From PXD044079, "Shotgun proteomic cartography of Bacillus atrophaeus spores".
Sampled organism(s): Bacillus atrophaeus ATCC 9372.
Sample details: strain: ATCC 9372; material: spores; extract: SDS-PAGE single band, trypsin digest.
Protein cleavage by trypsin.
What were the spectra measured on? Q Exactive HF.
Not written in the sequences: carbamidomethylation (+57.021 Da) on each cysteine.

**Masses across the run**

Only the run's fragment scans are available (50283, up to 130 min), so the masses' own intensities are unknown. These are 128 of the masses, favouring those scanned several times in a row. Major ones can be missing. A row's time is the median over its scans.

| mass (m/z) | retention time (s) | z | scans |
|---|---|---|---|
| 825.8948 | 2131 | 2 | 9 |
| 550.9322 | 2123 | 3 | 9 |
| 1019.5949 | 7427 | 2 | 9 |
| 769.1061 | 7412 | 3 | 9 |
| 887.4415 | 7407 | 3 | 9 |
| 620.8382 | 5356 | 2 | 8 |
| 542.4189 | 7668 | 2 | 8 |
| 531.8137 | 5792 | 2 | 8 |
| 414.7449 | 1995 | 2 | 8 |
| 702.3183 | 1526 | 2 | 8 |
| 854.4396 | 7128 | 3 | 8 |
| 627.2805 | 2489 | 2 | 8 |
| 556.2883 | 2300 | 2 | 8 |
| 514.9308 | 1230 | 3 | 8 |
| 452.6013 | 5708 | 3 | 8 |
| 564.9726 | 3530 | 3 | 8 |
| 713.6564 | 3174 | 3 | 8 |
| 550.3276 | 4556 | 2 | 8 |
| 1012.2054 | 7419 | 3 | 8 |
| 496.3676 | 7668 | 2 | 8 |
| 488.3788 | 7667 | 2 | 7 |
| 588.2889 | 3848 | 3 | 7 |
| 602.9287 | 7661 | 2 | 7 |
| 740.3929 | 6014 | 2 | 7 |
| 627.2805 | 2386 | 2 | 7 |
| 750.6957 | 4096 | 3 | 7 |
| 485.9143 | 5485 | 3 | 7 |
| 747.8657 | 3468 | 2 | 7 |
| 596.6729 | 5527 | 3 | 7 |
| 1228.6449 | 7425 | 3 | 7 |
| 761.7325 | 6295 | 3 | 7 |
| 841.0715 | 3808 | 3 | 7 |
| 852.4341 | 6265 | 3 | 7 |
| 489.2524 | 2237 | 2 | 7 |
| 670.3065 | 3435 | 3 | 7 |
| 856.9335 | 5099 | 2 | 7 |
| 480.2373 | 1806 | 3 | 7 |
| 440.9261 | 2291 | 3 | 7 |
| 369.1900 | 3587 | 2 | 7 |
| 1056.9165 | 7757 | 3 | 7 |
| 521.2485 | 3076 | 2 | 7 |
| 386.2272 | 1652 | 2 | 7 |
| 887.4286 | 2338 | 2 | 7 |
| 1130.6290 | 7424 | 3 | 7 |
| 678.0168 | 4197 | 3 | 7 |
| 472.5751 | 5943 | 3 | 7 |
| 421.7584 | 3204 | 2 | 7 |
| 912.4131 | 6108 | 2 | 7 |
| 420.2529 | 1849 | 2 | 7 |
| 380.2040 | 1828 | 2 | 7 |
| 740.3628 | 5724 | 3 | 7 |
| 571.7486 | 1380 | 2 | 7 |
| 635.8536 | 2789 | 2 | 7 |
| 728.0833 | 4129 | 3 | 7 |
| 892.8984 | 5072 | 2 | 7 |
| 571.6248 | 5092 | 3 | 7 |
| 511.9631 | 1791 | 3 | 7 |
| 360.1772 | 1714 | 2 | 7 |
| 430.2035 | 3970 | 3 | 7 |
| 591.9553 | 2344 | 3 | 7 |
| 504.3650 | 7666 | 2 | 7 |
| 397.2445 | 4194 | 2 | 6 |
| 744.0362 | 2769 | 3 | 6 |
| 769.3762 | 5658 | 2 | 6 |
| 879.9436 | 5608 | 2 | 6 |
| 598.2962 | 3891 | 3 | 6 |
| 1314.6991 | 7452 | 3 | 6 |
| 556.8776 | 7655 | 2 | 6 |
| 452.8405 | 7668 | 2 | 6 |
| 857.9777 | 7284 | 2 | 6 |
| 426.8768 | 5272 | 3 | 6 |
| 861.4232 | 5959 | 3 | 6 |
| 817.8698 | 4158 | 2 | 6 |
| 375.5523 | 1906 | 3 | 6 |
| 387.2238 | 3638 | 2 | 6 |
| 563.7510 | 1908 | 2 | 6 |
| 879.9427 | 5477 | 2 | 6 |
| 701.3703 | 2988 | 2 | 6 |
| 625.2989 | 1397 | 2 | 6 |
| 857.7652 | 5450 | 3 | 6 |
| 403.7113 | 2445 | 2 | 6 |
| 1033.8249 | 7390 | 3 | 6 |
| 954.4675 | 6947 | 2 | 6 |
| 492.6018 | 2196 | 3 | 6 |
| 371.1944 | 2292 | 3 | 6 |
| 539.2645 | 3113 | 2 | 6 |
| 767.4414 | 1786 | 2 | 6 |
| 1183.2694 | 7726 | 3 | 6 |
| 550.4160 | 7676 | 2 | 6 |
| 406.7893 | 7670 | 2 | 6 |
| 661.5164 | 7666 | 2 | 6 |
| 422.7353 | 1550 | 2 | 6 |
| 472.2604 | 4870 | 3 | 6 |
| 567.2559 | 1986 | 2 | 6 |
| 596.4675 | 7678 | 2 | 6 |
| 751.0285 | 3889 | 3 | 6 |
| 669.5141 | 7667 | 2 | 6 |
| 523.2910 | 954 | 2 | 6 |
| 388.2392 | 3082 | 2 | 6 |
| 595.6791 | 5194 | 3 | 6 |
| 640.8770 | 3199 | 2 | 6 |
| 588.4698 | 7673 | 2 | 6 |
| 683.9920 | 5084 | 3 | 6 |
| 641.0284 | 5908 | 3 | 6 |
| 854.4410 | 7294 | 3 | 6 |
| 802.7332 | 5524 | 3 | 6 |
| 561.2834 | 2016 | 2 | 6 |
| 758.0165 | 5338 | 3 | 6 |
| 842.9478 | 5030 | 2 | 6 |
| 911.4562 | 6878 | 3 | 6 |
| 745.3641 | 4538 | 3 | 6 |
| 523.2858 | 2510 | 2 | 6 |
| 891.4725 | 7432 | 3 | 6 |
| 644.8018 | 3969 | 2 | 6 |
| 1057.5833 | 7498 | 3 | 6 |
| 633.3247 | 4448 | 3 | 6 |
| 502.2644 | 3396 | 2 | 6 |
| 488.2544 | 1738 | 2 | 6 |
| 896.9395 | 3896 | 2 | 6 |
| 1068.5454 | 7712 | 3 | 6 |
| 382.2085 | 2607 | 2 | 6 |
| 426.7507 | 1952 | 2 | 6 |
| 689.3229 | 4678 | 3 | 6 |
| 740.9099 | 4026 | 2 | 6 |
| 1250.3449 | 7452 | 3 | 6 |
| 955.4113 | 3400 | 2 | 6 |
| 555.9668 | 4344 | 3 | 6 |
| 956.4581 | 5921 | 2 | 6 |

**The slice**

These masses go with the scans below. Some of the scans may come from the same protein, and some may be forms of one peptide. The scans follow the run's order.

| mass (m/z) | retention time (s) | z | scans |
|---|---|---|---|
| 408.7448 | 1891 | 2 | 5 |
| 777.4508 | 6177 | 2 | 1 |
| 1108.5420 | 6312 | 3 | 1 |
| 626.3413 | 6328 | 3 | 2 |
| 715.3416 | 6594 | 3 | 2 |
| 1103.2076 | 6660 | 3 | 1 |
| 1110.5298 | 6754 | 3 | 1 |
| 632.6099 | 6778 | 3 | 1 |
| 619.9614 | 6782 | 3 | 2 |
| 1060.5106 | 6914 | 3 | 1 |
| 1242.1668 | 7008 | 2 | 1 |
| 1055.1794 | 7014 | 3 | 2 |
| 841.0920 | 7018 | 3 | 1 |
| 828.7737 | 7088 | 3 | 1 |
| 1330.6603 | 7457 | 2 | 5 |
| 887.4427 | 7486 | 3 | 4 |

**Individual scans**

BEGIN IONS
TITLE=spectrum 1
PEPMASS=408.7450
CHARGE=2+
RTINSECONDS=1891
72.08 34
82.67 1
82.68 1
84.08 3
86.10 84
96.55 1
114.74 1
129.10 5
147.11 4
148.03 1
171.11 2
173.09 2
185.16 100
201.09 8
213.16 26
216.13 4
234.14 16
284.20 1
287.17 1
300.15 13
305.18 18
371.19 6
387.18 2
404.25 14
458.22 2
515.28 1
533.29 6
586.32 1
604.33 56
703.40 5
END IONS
ID: LVAEVASK
Confidence in the match: near certain, 99%
Source protein: Chaperonin GroEL (groEL, A0ABM5LTA9)
Fragment annotation:
| m/z | ion |
|---|---|
| 72.08 | imm. V |
| 84.08 | imm. K-NH3 |
| 86.10 | imm. L/I |
| 129.10 | y1-H2O |
| 147.11 | y1 |
| 171.11 | int(VA) |
| 173.09 | int(AE-CO) |
| 185.16 | a2 |
| 201.09 | int(AE) |
| 213.16 | b2 |
| 216.13 | y2-H2O |
| 234.14 | y2 |
| 284.20 | b3 |
| 287.17 | y3-H2O |
| 300.15 | int(VAE) |
| 305.18 | y3 |
| 371.19 | int(AEVA) |
| 387.18 | int(EVAS) |
| 404.25 | y4 |
| 515.28 | y5-H2O |
| 533.29 | y5 |
| 586.32 | y6-H2O |
| 604.33 | y6 |
| 703.40 | y7 |

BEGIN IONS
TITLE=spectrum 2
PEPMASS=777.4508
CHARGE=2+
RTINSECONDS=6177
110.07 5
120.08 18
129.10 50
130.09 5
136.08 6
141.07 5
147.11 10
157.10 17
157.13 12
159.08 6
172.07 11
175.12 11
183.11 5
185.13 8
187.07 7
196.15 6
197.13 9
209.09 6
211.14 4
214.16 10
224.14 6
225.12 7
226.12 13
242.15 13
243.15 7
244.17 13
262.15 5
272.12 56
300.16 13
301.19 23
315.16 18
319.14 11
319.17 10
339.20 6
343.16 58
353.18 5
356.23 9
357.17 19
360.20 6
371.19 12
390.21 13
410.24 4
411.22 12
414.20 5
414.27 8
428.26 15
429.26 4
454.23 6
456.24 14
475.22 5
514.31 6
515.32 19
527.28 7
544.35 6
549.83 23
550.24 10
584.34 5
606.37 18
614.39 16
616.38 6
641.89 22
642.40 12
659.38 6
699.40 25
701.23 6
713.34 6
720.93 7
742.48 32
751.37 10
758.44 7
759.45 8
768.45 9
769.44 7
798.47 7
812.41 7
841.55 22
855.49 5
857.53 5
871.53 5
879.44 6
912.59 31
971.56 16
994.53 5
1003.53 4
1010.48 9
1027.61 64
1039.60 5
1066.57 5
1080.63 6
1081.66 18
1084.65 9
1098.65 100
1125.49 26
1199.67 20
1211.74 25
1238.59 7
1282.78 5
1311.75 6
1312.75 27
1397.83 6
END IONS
ID: GVDALADAVKVTLGPK
Confidence in the match: near certain, 99%
Source protein: Chaperonin GroEL (groEL, A0ABM5LTA9)
Fragment annotation:
| m/z | ion |
|---|---|
| 129.10 | a2 |
| 130.09 | y1-NH3 |
| 147.11 | y1 |
| 157.10 | b2 |
| 157.13 | int(AL-CO) |
| 159.08 | int(DA-CO) |
| 185.13 | int(AL) |
| 187.07 | int(DA) |
| 244.17 | y2 |
| 272.12 | b3 |
| 300.16 | int(DAL) |
| 301.19 | y3 |
| 315.16 | a4 |
| 343.16 | b4 |
| 357.17 | int(ADAV) |
| 371.19 | int(DALA) |
| 414.27 | y4 |
| 456.24 | b5 |
| 514.31 | y10++ |
| 515.32 | y5 |
| 527.28 | b6 |
| 549.83 | y11++ |
| 606.37 | y12++ |
| 614.39 | y6 |
| 641.89 | y13++ |
| 699.40 | y14++ |
| 713.34 | b8 |
| 742.48 | y7 |
| 768.45 | precursor-H2O++ |
| 812.41 | b9 |
| 841.55 | y8 |
| 912.59 | y9 |
| 1027.61 | y10 |
| 1080.63 | y11-H2O |
| 1098.65 | y11 |
| 1211.74 | y12 |
| 1282.78 | y13 |

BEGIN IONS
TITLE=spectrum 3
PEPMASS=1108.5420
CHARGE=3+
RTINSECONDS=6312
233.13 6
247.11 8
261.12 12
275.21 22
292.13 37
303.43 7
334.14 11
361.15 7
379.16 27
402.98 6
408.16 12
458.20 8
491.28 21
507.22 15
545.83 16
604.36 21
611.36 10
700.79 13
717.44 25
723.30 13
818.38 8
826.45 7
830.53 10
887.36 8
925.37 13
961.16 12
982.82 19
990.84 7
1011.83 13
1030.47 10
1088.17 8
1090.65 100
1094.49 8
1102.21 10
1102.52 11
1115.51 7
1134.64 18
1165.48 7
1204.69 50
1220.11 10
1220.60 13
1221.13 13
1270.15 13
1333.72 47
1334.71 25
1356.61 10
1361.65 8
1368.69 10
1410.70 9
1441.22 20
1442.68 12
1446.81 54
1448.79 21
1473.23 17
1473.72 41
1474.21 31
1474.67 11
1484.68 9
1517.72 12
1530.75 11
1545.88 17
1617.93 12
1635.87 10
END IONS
ID: GYASPYM(ox)VTDSDKM(ox)EAVLENPYILITDKK
Confidence in the match: very likely, 90%
Source protein: Chaperonin GroEL (groEL, A0ABM5LTA9)
Fragment annotation:
| m/z | ion |
|---|---|
| 233.13 | int(PY-CO) |
| 247.11 | int(M(ox)V) |
| 261.12 | int(PY) |
| 275.21 | y2 |
| 292.13 | b3 |
| 361.15 | b4-H2O |
| 379.16 | b4 |
| 408.16 | int(PYM(ox)) |
| 458.20 | b5-H2O |
| 491.28 | y4 |
| 507.22 | int(PYM(ox)V) |
| 545.83 | y9++ |
| 604.36 | y5 |
| 717.44 | y6 |
| 723.30 | int(PYM(ox)VTD) |
| 830.53 | y7 |
| 1090.65 | y9 |
| 1102.52 | precursor-H2O+++ |
| 1204.69 | y10 |
| 1220.11 | y21++ |
| 1333.72 | y11 |
| 1441.22 | y25-CH4SO++ |
| 1446.81 | y12 |
| 1473.23 | y25++ |
| 1473.72 | y25++ isotope |
| 1545.88 | y13 |

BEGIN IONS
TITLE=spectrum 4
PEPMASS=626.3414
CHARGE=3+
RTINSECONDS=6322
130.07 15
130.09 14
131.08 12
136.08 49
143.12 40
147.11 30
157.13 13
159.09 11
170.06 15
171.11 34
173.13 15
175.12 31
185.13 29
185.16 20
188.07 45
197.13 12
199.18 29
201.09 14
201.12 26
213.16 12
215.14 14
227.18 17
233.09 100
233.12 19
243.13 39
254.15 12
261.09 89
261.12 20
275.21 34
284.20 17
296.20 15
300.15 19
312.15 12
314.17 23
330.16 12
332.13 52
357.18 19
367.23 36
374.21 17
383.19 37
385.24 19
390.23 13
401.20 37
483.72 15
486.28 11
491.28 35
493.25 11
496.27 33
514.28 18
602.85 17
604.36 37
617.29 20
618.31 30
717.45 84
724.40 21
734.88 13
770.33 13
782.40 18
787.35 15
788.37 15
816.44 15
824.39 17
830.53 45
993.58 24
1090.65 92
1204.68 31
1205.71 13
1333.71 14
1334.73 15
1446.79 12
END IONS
Relative to scan 3, this peptide measures about 1446.60 Da lighter. The peaks in common include scan 3's y2, y4, y5, y6, y7, y9 and y10.
ID: MEAVLENPYILITDKK
Confidence in the match: near certain, 99%
Source protein: Chaperonin GroEL (groEL, A0ABM5LTA9)
Fragment annotation:
| m/z | ion |
|---|---|
| 130.09 | y1-NH3 |
| 136.08 | imm. Y |
| 143.12 | int(AV-CO) |
| 147.11 | y1 |
| 171.11 | int(AV) |
| 185.16 | int(VL-CO) |
| 197.13 | int(IT-H2O) |
| 201.09 | int(EA) |
| 213.16 | int(VL) |
| 215.14 | int(IT) |
| 233.09 | a2 |
| 243.13 | int(LE) |
| 261.09 | b2 |
| 261.12 | int(PY) |
| 275.21 | y2 |
| 284.20 | int(AVL) |
| 300.15 | int(EAV) |
| 312.15 | int(ITD-H2O) |
| 330.16 | int(ITD) |
| 332.13 | b3 |
| 357.18 | int(LEN) |
| 374.21 | int(PYI) |
| 390.23 | y3 |
| 491.28 | y4 |
| 602.85 | y10++ |
| 604.36 | y5 |
| 717.45 | y6 |
| 770.33 | b7-NH3 |
| 830.53 | y7 |
| 993.58 | y8 |
| 1090.65 | y9 |
| 1204.68 | y10 |

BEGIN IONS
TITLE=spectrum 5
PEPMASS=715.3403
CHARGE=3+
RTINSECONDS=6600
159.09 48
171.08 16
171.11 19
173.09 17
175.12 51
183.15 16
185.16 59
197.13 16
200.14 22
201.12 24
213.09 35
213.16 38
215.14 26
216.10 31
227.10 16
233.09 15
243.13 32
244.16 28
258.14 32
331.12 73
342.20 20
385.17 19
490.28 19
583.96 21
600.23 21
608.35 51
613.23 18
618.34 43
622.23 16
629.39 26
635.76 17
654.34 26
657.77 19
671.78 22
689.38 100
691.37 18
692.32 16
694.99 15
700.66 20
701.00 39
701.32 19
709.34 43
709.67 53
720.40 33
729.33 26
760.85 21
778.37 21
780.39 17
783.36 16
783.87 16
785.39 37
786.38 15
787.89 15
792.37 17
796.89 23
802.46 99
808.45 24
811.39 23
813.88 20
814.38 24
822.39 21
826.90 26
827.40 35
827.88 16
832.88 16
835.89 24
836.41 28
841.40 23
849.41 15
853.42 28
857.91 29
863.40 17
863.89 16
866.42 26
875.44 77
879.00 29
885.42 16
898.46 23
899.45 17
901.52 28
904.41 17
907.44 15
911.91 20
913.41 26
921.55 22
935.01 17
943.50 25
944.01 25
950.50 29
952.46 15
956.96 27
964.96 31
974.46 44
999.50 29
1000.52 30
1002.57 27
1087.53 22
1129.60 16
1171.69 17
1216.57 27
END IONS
ID: TNDVAGDGTTTATVLAQAMIR with a potassium ion in place of a proton (+37.956 Da) (unlocalised)
Confidence in the match: very likely, 90%
Source protein: Chaperonin GroEL (groEL, A0ABM5LTA9)
Fragment annotation:
| m/z | ion |
|---|---|
| 175.12 | y1 |
| 216.10 | b2 |
| 331.12 | b3 |
| 490.28 | y4 |
| 618.34 | y5 |
| 689.38 | y6 |
| 709.34 | precursor-H2O+++ |
| 709.67 | precursor-NH3+++ |
| 802.46 | y7 |
| 813.88 | y16-NH3++ |
| 814.38 | y16-NH3++ isotope |
| 822.39 | y16++ |
| 849.41 | y17-NH3++ |
| 857.91 | y17++ |
| 898.46 | y18-H2O++ |
| 901.52 | y8 |
| 907.44 | y18++ |
| 964.96 | y19++ |
| 1002.57 | y9 |

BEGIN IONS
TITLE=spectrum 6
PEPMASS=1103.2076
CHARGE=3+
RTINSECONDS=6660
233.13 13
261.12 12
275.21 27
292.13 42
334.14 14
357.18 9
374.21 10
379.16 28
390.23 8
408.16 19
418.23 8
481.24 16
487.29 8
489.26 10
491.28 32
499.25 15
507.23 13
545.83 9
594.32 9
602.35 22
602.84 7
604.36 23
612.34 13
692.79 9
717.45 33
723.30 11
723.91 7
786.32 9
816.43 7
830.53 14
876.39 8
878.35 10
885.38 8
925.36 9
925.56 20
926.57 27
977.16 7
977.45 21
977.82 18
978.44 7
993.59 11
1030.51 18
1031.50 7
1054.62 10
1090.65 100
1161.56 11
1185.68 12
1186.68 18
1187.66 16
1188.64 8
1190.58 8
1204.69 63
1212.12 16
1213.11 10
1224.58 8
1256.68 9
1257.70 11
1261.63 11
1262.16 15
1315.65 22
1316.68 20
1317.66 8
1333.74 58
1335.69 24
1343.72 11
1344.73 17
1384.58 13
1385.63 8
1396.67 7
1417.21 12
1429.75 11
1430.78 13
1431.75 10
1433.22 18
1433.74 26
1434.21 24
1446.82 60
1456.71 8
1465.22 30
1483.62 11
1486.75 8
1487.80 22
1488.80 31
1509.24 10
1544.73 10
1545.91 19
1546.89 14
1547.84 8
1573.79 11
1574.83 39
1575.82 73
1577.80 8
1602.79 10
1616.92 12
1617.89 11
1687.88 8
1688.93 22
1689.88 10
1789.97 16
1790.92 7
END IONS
Against scan 3, this peptide measures about 16.00 Da lighter. Shared peaks include scan 3's y6, y7, y9, y9++, y10, y11, y12 and y13. Moved by the same mass, divided by the ion's charge: scan 3's y21++ to 1212.12, y25++ to 1465.22.
ID: GYASPYM(ox)VTDSDKMEAVLENPYILITDKK
Confidence in the match: near certain, 99%
Source protein: Chaperonin GroEL (groEL, A0ABM5LTA9)
Fragment annotation:
| m/z | ion |
|---|---|
| 275.21 | y2 |
| 292.13 | b3 |
| 357.18 | int(LEN) |
| 374.21 | int(PYI) |
| 379.16 | b4 |
| 390.23 | y3 |
| 408.16 | int(PYM(ox)) |
| 487.29 | int(PYIL) |
| 491.28 | y4 |
| 507.23 | int(PYM(ox)V) |
| 545.83 | y9++ |
| 602.84 | y10++ |
| 604.36 | y5 |
| 717.45 | y6 |
| 723.30 | int(PYM(ox)VTD) |
| 723.91 | y12++ |
| 786.32 | b7 |
| 830.53 | y7 |
| 885.38 | b8 |
| 993.59 | y8 |
| 1090.65 | y9 |
| 1186.68 | y10-H2O |
| 1187.66 | y10-NH3 |
| 1204.69 | y10 |
| 1212.12 | y21++ |
| 1333.74 | y11 |
| 1446.82 | y12 |
| 1456.71 | y25-NH3++ |
| 1465.22 | y25++ |
| 1545.91 | y13 |
| 1616.92 | y14 |

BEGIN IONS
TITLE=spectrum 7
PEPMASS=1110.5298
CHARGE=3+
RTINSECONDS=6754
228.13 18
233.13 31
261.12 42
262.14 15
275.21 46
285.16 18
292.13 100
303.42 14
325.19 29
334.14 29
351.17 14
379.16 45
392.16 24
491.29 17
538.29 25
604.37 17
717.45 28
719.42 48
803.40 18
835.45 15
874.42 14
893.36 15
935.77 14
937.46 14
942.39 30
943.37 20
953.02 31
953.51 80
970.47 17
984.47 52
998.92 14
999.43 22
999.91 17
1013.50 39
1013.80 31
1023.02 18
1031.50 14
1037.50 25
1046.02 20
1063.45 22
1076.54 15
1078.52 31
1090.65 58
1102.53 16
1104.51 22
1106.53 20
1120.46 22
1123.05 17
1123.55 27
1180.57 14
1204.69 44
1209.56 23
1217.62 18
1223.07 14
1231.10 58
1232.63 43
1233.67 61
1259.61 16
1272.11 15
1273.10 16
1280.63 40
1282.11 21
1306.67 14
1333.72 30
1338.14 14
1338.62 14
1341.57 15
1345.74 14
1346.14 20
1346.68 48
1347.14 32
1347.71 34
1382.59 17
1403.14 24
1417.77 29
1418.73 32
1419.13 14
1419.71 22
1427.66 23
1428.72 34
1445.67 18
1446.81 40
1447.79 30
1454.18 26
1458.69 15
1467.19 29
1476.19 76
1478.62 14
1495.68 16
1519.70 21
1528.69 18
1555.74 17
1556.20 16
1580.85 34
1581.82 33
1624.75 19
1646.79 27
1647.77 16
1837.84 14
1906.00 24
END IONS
Compared with scan 3, this peptide measures about 5.96 Da heavier. The peaks in common include scan 3's y2, y4, y5, y6, y9, y10, y11 and y12. Shifted by that mass, divided by the ion's charge: scan 3's y25++ to 1476.19.
ID: GYASPYMVTDSDKMEAVLENPYILITDKK plus a potassium ion in place of a proton (+37.956 Da), site not determined
Confidence in the match: very likely, 90%
Source protein: Chaperonin GroEL (groEL, A0ABM5LTA9)
Fragment annotation:
| m/z | ion |
|---|---|
| 275.21 | y2 |
| 292.13 | b3 |
| 351.17 | a4 |
| 379.16 | b4 |
| 392.16 | int(PYM) |
| 491.29 | y4 |
| 604.37 | y5 |
| 717.45 | y6 |
| 942.39 | b17++ |
| 998.92 | b18++ |
| 1063.45 | b19++ |
| 1090.65 | y9 |
| 1104.51 | precursor-H2O+++ |
| 1120.46 | b20++ |
| 1123.05 | y19++ |
| 1123.55 | y19++ isotope |
| 1180.57 | y20++ |
| 1204.69 | y10 |
| 1231.10 | y21++ |
| 1272.11 | y22-NH3++ |
| 1280.63 | y22++ |
| 1333.72 | y11 |
| 1346.14 | y23++ |
| 1446.81 | y12 |
| 1467.19 | y25-H2O++ |
| 1476.19 | y25++ |
| 1519.70 | y26++ |

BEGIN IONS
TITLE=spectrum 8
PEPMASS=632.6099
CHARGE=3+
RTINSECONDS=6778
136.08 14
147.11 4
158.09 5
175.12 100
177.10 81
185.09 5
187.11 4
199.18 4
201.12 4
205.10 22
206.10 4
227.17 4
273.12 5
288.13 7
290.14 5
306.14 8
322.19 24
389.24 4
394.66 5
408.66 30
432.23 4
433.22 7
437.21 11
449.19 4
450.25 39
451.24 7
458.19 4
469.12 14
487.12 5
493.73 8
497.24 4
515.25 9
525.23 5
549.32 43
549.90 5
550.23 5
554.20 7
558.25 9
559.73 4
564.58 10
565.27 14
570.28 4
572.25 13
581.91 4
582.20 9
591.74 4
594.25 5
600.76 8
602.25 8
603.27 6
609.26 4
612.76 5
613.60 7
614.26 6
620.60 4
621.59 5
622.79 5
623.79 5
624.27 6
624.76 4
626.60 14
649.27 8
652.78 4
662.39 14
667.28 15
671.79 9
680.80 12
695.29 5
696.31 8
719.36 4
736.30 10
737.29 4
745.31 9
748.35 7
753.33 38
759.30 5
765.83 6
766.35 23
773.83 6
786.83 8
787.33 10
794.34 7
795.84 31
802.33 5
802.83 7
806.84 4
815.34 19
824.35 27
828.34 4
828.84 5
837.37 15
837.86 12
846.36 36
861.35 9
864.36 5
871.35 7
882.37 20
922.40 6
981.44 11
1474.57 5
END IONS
ID: GFTTELEVVEGMQFDR + a calcium ion in place of two protons (+37.947 Da) (site open)
Confidence in the match: very likely, 90%
Source protein: Chaperonin GroEL (groEL, A0ABM5LTA9)
Fragment annotation:
| m/z | ion |
|---|---|
| 158.09 | y1-NH3 |
| 175.12 | y1 |
| 177.10 | a2 |
| 205.10 | b2 |
| 206.10 | b2 isotope |
| 273.12 | y2-NH3 |
| 288.13 | b3-H2O |
| 290.14 | y2 |
| 306.14 | b3 |
| 437.21 | y3 |
| 564.58 | y14+++ |
| 565.27 | y4 |
| 613.60 | y15+++ |
| 626.60 | precursor-H2O+++ |
| 671.79 | y11-H2O++ |
| 680.80 | y11++ |
| 696.31 | y5 |
| 736.30 | y6-NH3 |
| 745.31 | y12++ |
| 753.33 | y6 |
| 786.83 | y13-H2O++ |
| 787.33 | y13-NH3++ |
| 795.84 | y13++ |
| 837.37 | y14-H2O++ |
| 837.86 | y14-NH3++ |
| 846.36 | y14++ |
| 864.36 | y7-H2O |
| 882.37 | y7 |
| 981.44 | y8 |

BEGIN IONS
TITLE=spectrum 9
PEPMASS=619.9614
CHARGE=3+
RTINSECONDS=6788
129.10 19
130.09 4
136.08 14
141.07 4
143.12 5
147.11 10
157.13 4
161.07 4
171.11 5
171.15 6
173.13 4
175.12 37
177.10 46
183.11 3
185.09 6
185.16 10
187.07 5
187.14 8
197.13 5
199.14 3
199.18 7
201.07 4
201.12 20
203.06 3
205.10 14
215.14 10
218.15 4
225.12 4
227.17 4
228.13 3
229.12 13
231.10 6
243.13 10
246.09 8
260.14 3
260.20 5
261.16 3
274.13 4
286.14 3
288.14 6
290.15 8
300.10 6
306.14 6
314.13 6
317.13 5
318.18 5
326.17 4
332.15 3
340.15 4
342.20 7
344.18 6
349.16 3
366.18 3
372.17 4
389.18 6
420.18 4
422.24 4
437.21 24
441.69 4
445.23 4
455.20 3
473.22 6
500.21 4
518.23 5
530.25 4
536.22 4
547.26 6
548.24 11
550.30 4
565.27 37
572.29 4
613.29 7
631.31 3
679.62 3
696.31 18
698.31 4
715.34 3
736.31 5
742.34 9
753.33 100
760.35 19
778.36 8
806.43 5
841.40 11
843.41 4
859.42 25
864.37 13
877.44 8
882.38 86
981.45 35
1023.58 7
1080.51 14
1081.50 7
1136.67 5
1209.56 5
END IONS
Compared with scan 8, this peptide measures about 37.95 Da lighter. Shared peaks include scan 8's y1, y2, y3, y4, y5, y6, y7 and y8.
ID: GFTTELEVVEGMQFDR
Confidence in the match: near certain, 99%
Source protein: Chaperonin GroEL (groEL, A0ABM5LTA9)
Fragment annotation:
| m/z | ion |
|---|---|
| 171.15 | int(VV-CO) |
| 175.12 | y1 |
| 177.10 | a2 |
| 187.07 | int(EG) |
| 199.14 | int(VV) |
| 201.12 | int(EV-CO) |
| 205.10 | b2 |
| 215.14 | int(EL-CO) |
| 225.12 | int(EL-H2O) |
| 229.12 | int(EV) |
| 231.10 | int(TE) |
| 243.13 | int(EL) |
| 274.13 | y4-H2O++ |
| 288.14 | b3-H2O |
| 290.15 | y2 |
| 306.14 | b3 |
| 314.13 | int(TTE-H2O) |
| 317.13 | int(GMQ) |
| 326.17 | int(TEL-H2O) |
| 332.15 | int(TTE) |
| 340.15 | y5-NH3++ |
| 342.20 | int(LEV) |
| 344.18 | int(TEL) |
| 389.18 | b4-H2O |
| 420.18 | y3-NH3 |
| 437.21 | y3 |
| 441.69 | y7++ |
| 445.23 | int(TTEL) |
| 518.23 | b5-H2O |
| 547.26 | y4-H2O |
| 548.24 | y4-NH3 |
| 565.27 | y4 |
| 631.31 | b6-H2O |
| 696.31 | y5 |
| 736.31 | y6-NH3 |
| 753.33 | y6 |
| 760.35 | b7-H2O |
| 778.36 | b7 |
| 859.42 | b8-H2O |
| 864.37 | y7-H2O |
| 882.38 | y7 |
| 981.45 | y8 |
| 1080.51 | y9 |
| 1209.56 | y10 |

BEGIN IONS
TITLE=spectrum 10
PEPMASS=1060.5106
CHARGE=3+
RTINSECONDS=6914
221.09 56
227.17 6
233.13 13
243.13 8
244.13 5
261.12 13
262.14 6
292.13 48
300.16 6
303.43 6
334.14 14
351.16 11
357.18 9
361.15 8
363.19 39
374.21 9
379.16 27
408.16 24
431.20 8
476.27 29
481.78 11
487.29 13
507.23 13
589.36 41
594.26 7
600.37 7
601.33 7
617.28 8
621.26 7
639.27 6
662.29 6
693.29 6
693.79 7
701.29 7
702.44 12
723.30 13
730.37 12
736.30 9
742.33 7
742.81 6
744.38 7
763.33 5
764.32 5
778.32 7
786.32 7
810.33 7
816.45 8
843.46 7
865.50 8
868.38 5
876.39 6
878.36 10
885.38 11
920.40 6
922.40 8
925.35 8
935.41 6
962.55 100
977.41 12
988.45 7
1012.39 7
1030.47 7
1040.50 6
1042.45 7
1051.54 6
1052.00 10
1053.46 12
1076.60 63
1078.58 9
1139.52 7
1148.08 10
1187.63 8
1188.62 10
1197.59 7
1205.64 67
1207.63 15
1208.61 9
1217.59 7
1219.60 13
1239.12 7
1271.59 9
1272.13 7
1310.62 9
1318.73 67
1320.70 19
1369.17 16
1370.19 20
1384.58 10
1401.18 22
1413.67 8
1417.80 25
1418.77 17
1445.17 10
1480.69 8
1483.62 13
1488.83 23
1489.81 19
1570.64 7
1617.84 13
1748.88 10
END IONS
Compared with scan 6, this peptide measures about 128.09 Da lighter. Recurring here: that scan's b3, b4, b7 and b8. Shifted by that mass: scan 6's y3 to 262.14 (y2 here), y4 to 363.19 (y3 here), y5 to 476.27 (y4 here), y6 to 589.36 (y5 here), y7 to 702.44 (y6 here).
ID: GYASPYM(ox)VTDSDKMEAVLENPYILITDK
Confidence in the match: near certain, 99%
Source protein: Chaperonin GroEL (groEL, A0ABM5LTA9)
Fragment annotation:
| m/z | ion |
|---|---|
| 221.09 | b2 |
| 227.17 | int(IL) |
| 233.13 | int(PY-CO) |
| 243.13 | int(LE) |
| 244.13 | y2-H2O |
| 261.12 | int(PY) |
| 262.14 | y2 |
| 292.13 | b3 |
| 300.16 | int(EAV) |
| 351.16 | a4 |
| 357.18 | int(LEN) |
| 361.15 | b4-H2O |
| 363.19 | y3 |
| 374.21 | int(PYI) |
| 379.16 | b4 |
| 408.16 | int(PYM(ox)) |
| 431.20 | int(MEAV) |
| 476.27 | y4 |
| 481.78 | y8++ |
| 487.29 | int(PYIL) |
| 507.23 | int(PYM(ox)V) |
| 589.36 | y5 |
| 621.26 | b6-H2O |
| 639.27 | b6 |
| 702.44 | y6 |
| 723.30 | int(PYM(ox)VTD) |
| 786.32 | b7 |
| 865.50 | y7 |
| 885.38 | b8 |
| 922.40 | b17-H2O++ |
| 962.55 | y8 |
| 1076.60 | y9 |
| 1148.08 | y20++ |
| 1187.63 | y10-H2O |
| 1188.62 | y10-NH3 |
| 1197.59 | y21++ |
| 1205.64 | y10 |
| 1318.73 | y11 |
| 1401.18 | y24++ |
| 1417.80 | y12 |
| 1488.83 | y13 |

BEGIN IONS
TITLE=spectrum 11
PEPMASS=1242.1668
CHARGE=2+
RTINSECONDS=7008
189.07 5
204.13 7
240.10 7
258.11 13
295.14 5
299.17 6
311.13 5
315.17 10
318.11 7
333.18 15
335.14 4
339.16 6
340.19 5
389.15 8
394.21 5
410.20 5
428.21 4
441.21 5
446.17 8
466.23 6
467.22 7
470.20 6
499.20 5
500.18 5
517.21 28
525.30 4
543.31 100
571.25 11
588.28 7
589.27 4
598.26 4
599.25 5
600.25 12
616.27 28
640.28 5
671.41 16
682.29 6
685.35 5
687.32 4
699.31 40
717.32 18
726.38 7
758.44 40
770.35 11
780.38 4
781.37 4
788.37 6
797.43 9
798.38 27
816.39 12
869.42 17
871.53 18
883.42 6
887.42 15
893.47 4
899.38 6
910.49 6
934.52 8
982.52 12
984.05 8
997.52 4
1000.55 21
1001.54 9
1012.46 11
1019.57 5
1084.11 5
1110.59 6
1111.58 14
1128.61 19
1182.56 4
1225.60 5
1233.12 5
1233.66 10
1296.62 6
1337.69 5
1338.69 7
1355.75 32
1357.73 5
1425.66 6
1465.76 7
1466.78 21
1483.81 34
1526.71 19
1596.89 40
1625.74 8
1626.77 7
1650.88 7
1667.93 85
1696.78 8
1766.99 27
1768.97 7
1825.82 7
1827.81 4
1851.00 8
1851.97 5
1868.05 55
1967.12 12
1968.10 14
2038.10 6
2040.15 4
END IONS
ID: GMEQAVTVAIQNLQEISKPIEGK
Confidence in the match: near certain, 99%
Source protein: Chaperonin GroEL (groEL, A0ABM5LTA9)
Fragment annotation:
| m/z | ion |
|---|---|
| 189.07 | b2 |
| 204.13 | y2 |
| 240.10 | int(EQ-H2O) |
| 258.11 | int(EQ) |
| 299.17 | int(QAV) |
| 315.17 | y3-H2O |
| 318.11 | b3 |
| 333.18 | y3 |
| 340.19 | int(PIE) |
| 389.15 | int(MEQ) |
| 428.21 | int(EQAV) |
| 446.17 | b4 |
| 499.20 | b5-H2O |
| 500.18 | b5-NH3 |
| 517.21 | b5 |
| 525.30 | y5-H2O |
| 543.31 | y5 |
| 588.28 | a6 |
| 598.26 | b6-H2O |
| 599.25 | b6-NH3 |
| 616.27 | b6 |
| 671.41 | y6 |
| 699.31 | b7-H2O |
| 717.32 | b7 |
| 758.44 | y7 |
| 798.38 | b8-H2O |
| 816.39 | b8 |
| 869.42 | b9-H2O |
| 871.53 | y8 |
| 887.42 | b9 |
| 934.52 | y17++ |
| 984.05 | y18++ |
| 1000.55 | y9 |
| 1019.57 | y19++ |
| 1128.61 | y10 |
| 1233.66 | precursor-NH3++ |
| 1337.69 | b13-H2O |
| 1338.69 | b13-H2O isotope |
| 1355.75 | y12 |
| 1466.78 | y13-NH3 |
| 1483.81 | y13 |
| 1596.89 | y14 |
| 1650.88 | y15-NH3 |
| 1667.93 | y15 |
| 1766.99 | y16 |
| 1851.00 | y17-NH3 |
| 1868.05 | y17 |
| 1967.12 | y18 |

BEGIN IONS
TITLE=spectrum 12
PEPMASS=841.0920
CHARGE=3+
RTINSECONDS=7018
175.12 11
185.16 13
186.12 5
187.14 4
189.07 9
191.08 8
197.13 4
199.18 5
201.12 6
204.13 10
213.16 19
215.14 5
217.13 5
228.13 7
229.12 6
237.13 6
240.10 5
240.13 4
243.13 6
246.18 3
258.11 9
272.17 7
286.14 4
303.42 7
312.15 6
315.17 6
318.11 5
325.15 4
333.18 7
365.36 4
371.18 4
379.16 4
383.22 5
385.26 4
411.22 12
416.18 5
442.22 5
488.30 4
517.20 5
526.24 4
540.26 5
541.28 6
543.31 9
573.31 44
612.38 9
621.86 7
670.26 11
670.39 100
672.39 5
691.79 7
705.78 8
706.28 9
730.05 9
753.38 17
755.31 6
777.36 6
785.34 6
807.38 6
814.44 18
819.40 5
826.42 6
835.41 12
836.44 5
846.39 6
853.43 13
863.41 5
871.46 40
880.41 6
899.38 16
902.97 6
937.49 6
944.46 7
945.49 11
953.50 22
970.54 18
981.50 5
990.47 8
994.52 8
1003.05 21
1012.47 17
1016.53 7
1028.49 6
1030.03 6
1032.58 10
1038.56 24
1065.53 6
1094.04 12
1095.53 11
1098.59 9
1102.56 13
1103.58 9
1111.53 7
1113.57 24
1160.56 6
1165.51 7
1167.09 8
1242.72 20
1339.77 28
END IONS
ID: GMEQAVTVAIQNLQEISKPIEGK, carrying a calcium ion in place of two protons (+37.947 Da) at an undetermined site
Confidence in the match: toss-up, 40%
Alternatives: something unlisted (toss-up, 60%)
Source protein: Chaperonin GroEL (groEL, A0ABM5LTA9), if the peptide is right
Fragment annotation:
| m/z | ion |
|---|---|
| 186.12 | y2-H2O |
| 189.07 | b2 |
| 204.13 | y2 |
| 315.17 | y3-H2O |
| 318.11 | b3 |
| 333.18 | y3 |
| 517.20 | b5 |
| 543.31 | y5 |
| 835.41 | precursor-NH3+++ |
| 853.43 | y15++ |
| 902.97 | y16++ |
| 953.50 | y17++ |
| 994.52 | y18-NH3++ |
| 1003.05 | y18++ |
| 1030.03 | y19-NH3++ |
| 1038.56 | y19++ |
| 1111.53 | b11-NH3 |
| 1167.09 | y21++ |

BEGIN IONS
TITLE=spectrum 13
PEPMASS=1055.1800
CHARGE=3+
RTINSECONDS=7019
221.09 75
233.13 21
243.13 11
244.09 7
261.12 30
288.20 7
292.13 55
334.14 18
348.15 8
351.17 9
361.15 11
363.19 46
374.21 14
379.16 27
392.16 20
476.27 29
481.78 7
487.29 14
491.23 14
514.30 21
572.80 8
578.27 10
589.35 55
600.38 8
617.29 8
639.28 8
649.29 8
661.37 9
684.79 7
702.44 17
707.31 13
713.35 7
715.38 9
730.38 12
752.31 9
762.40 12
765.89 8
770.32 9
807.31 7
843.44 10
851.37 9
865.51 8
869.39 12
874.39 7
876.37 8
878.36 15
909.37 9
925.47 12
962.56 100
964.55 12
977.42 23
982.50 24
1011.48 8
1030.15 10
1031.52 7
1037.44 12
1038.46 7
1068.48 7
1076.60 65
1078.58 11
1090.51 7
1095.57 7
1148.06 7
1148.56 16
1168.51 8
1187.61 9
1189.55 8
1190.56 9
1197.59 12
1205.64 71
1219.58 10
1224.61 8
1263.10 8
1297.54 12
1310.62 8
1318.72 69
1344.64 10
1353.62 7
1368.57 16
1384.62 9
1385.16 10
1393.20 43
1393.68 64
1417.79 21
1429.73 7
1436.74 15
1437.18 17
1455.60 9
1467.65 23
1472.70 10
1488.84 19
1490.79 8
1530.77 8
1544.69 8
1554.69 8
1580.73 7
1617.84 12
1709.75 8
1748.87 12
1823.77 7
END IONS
Relative to scan 10, the neutral mass is about 15.99 Da lighter. Recurring here: that scan's y8, y8++, y9, y10, y11, y12, y13 and y20++. Shifted by that mass, divided by the ion's charge: scan 10's b7 to 770.32, b8 to 869.39, y24++ to 1393.20.
ID: GYASPYMVTDSDKMEAVLENPYILITDK
Confidence in the match: near certain, 99%
Source protein: Chaperonin GroEL (groEL, A0ABM5LTA9)
Fragment annotation:
| m/z | ion |
|---|---|
| 221.09 | b2 |
| 233.13 | int(PY-CO) |
| 243.13 | int(LE) |
| 244.09 | int(EN) |
| 261.12 | int(PY) |
| 292.13 | b3 |
| 348.15 | int(SPY) |
| 351.17 | a4 |
| 361.15 | b4-H2O |
| 363.19 | y3 |
| 374.21 | int(PYI) |
| 379.16 | b4 |
| 392.16 | int(PYM) |
| 476.27 | y4 |
| 481.78 | y8++ |
| 487.29 | int(PYIL) |
| 491.23 | int(PYMV) |
| 589.35 | y5 |
| 600.38 | int(PYILI) |
| 639.28 | b6 |
| 702.44 | y6 |
| 707.31 | int(PYMVTD) |
| 752.31 | b7-H2O |
| 770.32 | b7 |
| 851.37 | b8-H2O |
| 865.51 | y7 |
| 869.39 | b8 |
| 962.56 | y8 |
| 1031.52 | y18-NH3++ |
| 1076.60 | y9 |
| 1148.06 | y20++ |
| 1148.56 | y20++ isotope |
| 1187.61 | y10-H2O |
| 1205.64 | y10 |
| 1318.72 | y11 |
| 1344.64 | b24++ |
| 1393.20 | y24++ |
| 1417.79 | y12 |
| 1488.84 | y13 |

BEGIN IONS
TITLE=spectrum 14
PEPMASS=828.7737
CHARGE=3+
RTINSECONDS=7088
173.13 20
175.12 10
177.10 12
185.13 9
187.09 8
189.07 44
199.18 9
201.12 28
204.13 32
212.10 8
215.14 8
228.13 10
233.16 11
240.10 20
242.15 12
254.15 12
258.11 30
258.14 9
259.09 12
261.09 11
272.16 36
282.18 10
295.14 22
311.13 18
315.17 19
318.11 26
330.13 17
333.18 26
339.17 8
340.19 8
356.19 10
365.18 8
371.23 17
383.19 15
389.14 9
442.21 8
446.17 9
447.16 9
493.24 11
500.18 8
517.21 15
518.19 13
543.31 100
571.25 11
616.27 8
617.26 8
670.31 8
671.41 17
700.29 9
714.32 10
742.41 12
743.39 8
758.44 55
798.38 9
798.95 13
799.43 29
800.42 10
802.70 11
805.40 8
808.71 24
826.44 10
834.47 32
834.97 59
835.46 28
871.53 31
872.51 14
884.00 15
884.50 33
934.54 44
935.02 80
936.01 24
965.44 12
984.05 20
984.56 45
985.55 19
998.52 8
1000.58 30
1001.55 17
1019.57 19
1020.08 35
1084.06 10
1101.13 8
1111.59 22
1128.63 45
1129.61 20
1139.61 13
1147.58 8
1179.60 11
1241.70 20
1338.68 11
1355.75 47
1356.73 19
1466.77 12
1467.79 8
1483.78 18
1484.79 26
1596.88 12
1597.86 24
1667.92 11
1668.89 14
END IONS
Compared with scan 11, this peptide measures about 0.98 Da heavier. The peaks in common include that scan's b6, y2, y3, y5, y6, y7, y8 and y10. Moved by the same mass, divided by the ion's charge: scan 11's y12 to 1356.73, y13 to 1484.79, y14 to 1597.86, y15 to 1668.89, y17++ to 935.02.
ID: GMEQAVTVAIQN(deam)LQEISKPIEGK
Confidence in the match: toss-up, 50%
Alternatives: GMEQAVTVAIQ(deam)NLQEISKPIEGK (long shot, 20%); GMEQAVTVAIQNLQEISKPIEGK picked at isotope +1 (long shot, 20%)
Source protein: Chaperonin GroEL (groEL, A0ABM5LTA9)
Fragment annotation for the leading candidate:
| m/z | ion |
|---|---|
| 173.13 | int(VT-CO) |
| 185.13 | int(AI) |
| 189.07 | b2 |
| 201.12 | int(VT) |
| 204.13 | y2 |
| 240.10 | int(EQ-H2O) |
| 242.15 | int(IQ) |
| 258.11 | int(EQ) |
| 261.09 | int(ME) |
| 272.16 | y5++ |
| 315.17 | y3-H2O |
| 318.11 | b3 |
| 333.18 | y3 |
| 340.19 | int(PIE) |
| 371.23 | int(AVTV) |
| 446.17 | b4 |
| 500.18 | b5-NH3 |
| 517.21 | b5 |
| 543.31 | y5 |
| 616.27 | b6 |
| 671.41 | y6 |
| 700.29 | b7-NH3 |
| 758.44 | y7 |
| 798.38 | b8-H2O |
| 799.43 | y14++ |
| 826.44 | y15-NH3++ |
| 834.97 | y15++ |
| 871.53 | y8 |
| 884.50 | y16++ |
| 935.02 | y17++ |
| 984.56 | y18++ |
| 1000.58 | y9 |
| 1020.08 | y19++ |
| 1111.59 | y10-NH3 |
| 1128.63 | y10 |
| 1139.61 | y21-H2O++ |
| 1241.70 | y11 |
| 1338.68 | b13-H2O |
| 1356.73 | y12 |
| 1466.77 | y13-H2O |
| 1467.79 | y13-NH3 |
| 1484.79 | y13 |
| 1597.86 | y14 |
| 1668.89 | y15 |

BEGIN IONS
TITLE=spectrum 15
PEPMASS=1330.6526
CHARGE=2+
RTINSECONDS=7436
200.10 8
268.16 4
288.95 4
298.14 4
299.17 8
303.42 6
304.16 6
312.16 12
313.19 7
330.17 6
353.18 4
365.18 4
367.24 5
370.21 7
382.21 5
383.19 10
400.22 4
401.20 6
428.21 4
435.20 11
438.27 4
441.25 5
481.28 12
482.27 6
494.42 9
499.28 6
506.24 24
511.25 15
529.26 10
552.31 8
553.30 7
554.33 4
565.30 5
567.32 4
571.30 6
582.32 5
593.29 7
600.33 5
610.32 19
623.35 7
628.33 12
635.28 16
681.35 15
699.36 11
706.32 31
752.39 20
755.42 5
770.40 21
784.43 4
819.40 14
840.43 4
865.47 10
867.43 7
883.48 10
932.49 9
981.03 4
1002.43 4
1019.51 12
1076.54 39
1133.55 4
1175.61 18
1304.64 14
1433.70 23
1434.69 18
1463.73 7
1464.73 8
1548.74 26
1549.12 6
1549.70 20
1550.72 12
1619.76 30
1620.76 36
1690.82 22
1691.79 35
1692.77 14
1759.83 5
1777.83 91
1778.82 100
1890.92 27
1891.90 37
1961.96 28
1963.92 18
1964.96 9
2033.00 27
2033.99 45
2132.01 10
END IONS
ID: ESIAQVAAISAADEEVGSLIAEAMER
Confidence in the match: near certain, 99%
Source protein: Chaperonin GroEL (groEL, A0ABM5LTA9)
Fragment annotation:
| m/z | ion |
|---|---|
| 200.10 | int(AQ) |
| 299.17 | int(AQV) |
| 304.16 | y2 |
| 312.16 | b3-H2O |
| 330.17 | b3 |
| 370.21 | int(AQVA) |
| 383.19 | b4-H2O |
| 400.22 | int(SIAQ) |
| 401.20 | b4 |
| 435.20 | y3 |
| 506.24 | y4 |
| 511.25 | b5-H2O |
| 529.26 | b5 |
| 600.33 | a6 |
| 610.32 | b6-H2O |
| 628.33 | b6 |
| 635.28 | y5 |
| 681.35 | b7-H2O |
| 699.36 | b7 |
| 706.32 | y6 |
| 752.39 | b8-H2O |
| 770.40 | b8 |
| 819.40 | y7 |
| 865.47 | b9-H2O |
| 883.48 | b9 |
| 932.49 | y8 |
| 1019.51 | y9 |
| 1076.54 | y10 |
| 1175.61 | y11 |
| 1304.64 | y12 |
| 1433.70 | y13 |
| 1548.74 | y14 |
| 1619.76 | y15 |
| 1620.76 | y15 isotope |
| 1690.82 | y16 |
| 1759.83 | y17-H2O |
| 1777.83 | y17 |
| 1890.92 | y18 |
| 1961.96 | y19 |
| 2033.00 | y20 |
| 2033.99 | y20 isotope |

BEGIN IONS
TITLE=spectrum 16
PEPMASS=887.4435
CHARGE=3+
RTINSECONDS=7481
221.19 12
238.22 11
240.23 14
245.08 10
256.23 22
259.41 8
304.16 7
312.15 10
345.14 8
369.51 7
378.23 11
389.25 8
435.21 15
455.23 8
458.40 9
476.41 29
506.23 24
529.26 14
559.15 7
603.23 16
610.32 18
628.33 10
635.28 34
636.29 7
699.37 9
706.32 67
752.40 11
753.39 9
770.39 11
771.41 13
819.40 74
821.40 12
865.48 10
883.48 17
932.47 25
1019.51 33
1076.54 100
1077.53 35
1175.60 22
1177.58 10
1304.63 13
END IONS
Same neutral mass as scan 15, in a different charge state. Shared peaks include that scan's y5, y6, y7, y8, y9, y10, y11 and y12.
ID: ESIAQVAAISAADEEVGSLIAEAMER
Confidence in the match: near certain, 99%
Source protein: Chaperonin GroEL (groEL, A0ABM5LTA9)
Fragment annotation:
| m/z | ion |
|---|---|
| 245.08 | int(DE) |
| 304.16 | y2 |
| 312.15 | b3-H2O |
| 345.14 | int(SAAD) |
| 435.21 | y3 |
| 506.23 | y4 |
| 529.26 | b5 |
| 610.32 | b6-H2O |
| 628.33 | b6 |
| 635.28 | y5 |
| 699.37 | b7 |
| 706.32 | y6 |
| 752.40 | b8-H2O |
| 753.39 | b8-NH3 |
| 770.39 | b8 |
| 819.40 | y7 |
| 865.48 | b9-H2O |
| 883.48 | b9 |
| 932.47 | y8 |
| 1019.51 | y9 |
| 1076.54 | y10 |
| 1175.60 | y11 |
| 1304.63 | y12 |

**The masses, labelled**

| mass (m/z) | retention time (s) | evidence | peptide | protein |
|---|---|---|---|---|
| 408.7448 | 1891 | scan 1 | LVAEVASK | groEL |
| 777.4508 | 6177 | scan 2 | GVDALADAVKVTLGPK | groEL |
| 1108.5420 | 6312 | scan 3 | GYASPYM(ox)VTDSDKM(ox)EAVLENPYILITDKK | groEL |
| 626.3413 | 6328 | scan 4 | MEAVLENPYILITDKK | groEL |
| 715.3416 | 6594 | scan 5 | TNDVAGDGTTTATVLAQAMIR with a potassium ion in place of a proton (+37.956 Da); the site is not settled | groEL |
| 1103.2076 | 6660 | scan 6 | GYASPYM(ox)VTDSDKMEAVLENPYILITDKK | groEL |
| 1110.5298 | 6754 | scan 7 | GYASPYMVTDSDKMEAVLENPYILITDKK with a potassium ion in place of a proton (+37.956 Da) (unlocalised) | groEL |
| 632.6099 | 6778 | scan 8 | GFTTELEVVEGMQFDR with a calcium ion in place of two protons (+37.947 Da); the site is not settled | groEL |
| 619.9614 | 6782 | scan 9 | GFTTELEVVEGMQFDR | groEL |
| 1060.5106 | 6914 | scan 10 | GYASPYM(ox)VTDSDKMEAVLENPYILITDK | groEL |
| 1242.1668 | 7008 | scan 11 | GMEQAVTVAIQNLQEISKPIEGK | groEL |
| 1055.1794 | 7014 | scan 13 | GYASPYMVTDSDKMEAVLENPYILITDK | groEL |
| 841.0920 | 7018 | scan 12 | GMEQAVTVAIQNLQEISKPIEGK + a calcium ion in place of two protons (+37.947 Da) (site open) (only a guess) | groEL, if the peptide is right |
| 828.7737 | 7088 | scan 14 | GMEQAVTVAIQN(deam)LQEISKPIEGK (modification uncertain) | groEL |
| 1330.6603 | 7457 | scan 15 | ESIAQVAAISAADEEVGSLIAEAMER | groEL |
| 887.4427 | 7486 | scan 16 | ESIAQVAAISAADEEVGSLIAEAMER | groEL |

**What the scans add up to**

- Scans 1, 2, 3, 4, 5, 6, 7, 8, 9, 10, 11, 13, 14, 15 and 16: 9 peptides of Chaperonin GroEL (groEL, A0ABM5LTA9). These scans cover residues 18-33, 72-100, 118-166 and 180-224 of its 544 residues. Scan 12 may belong here too.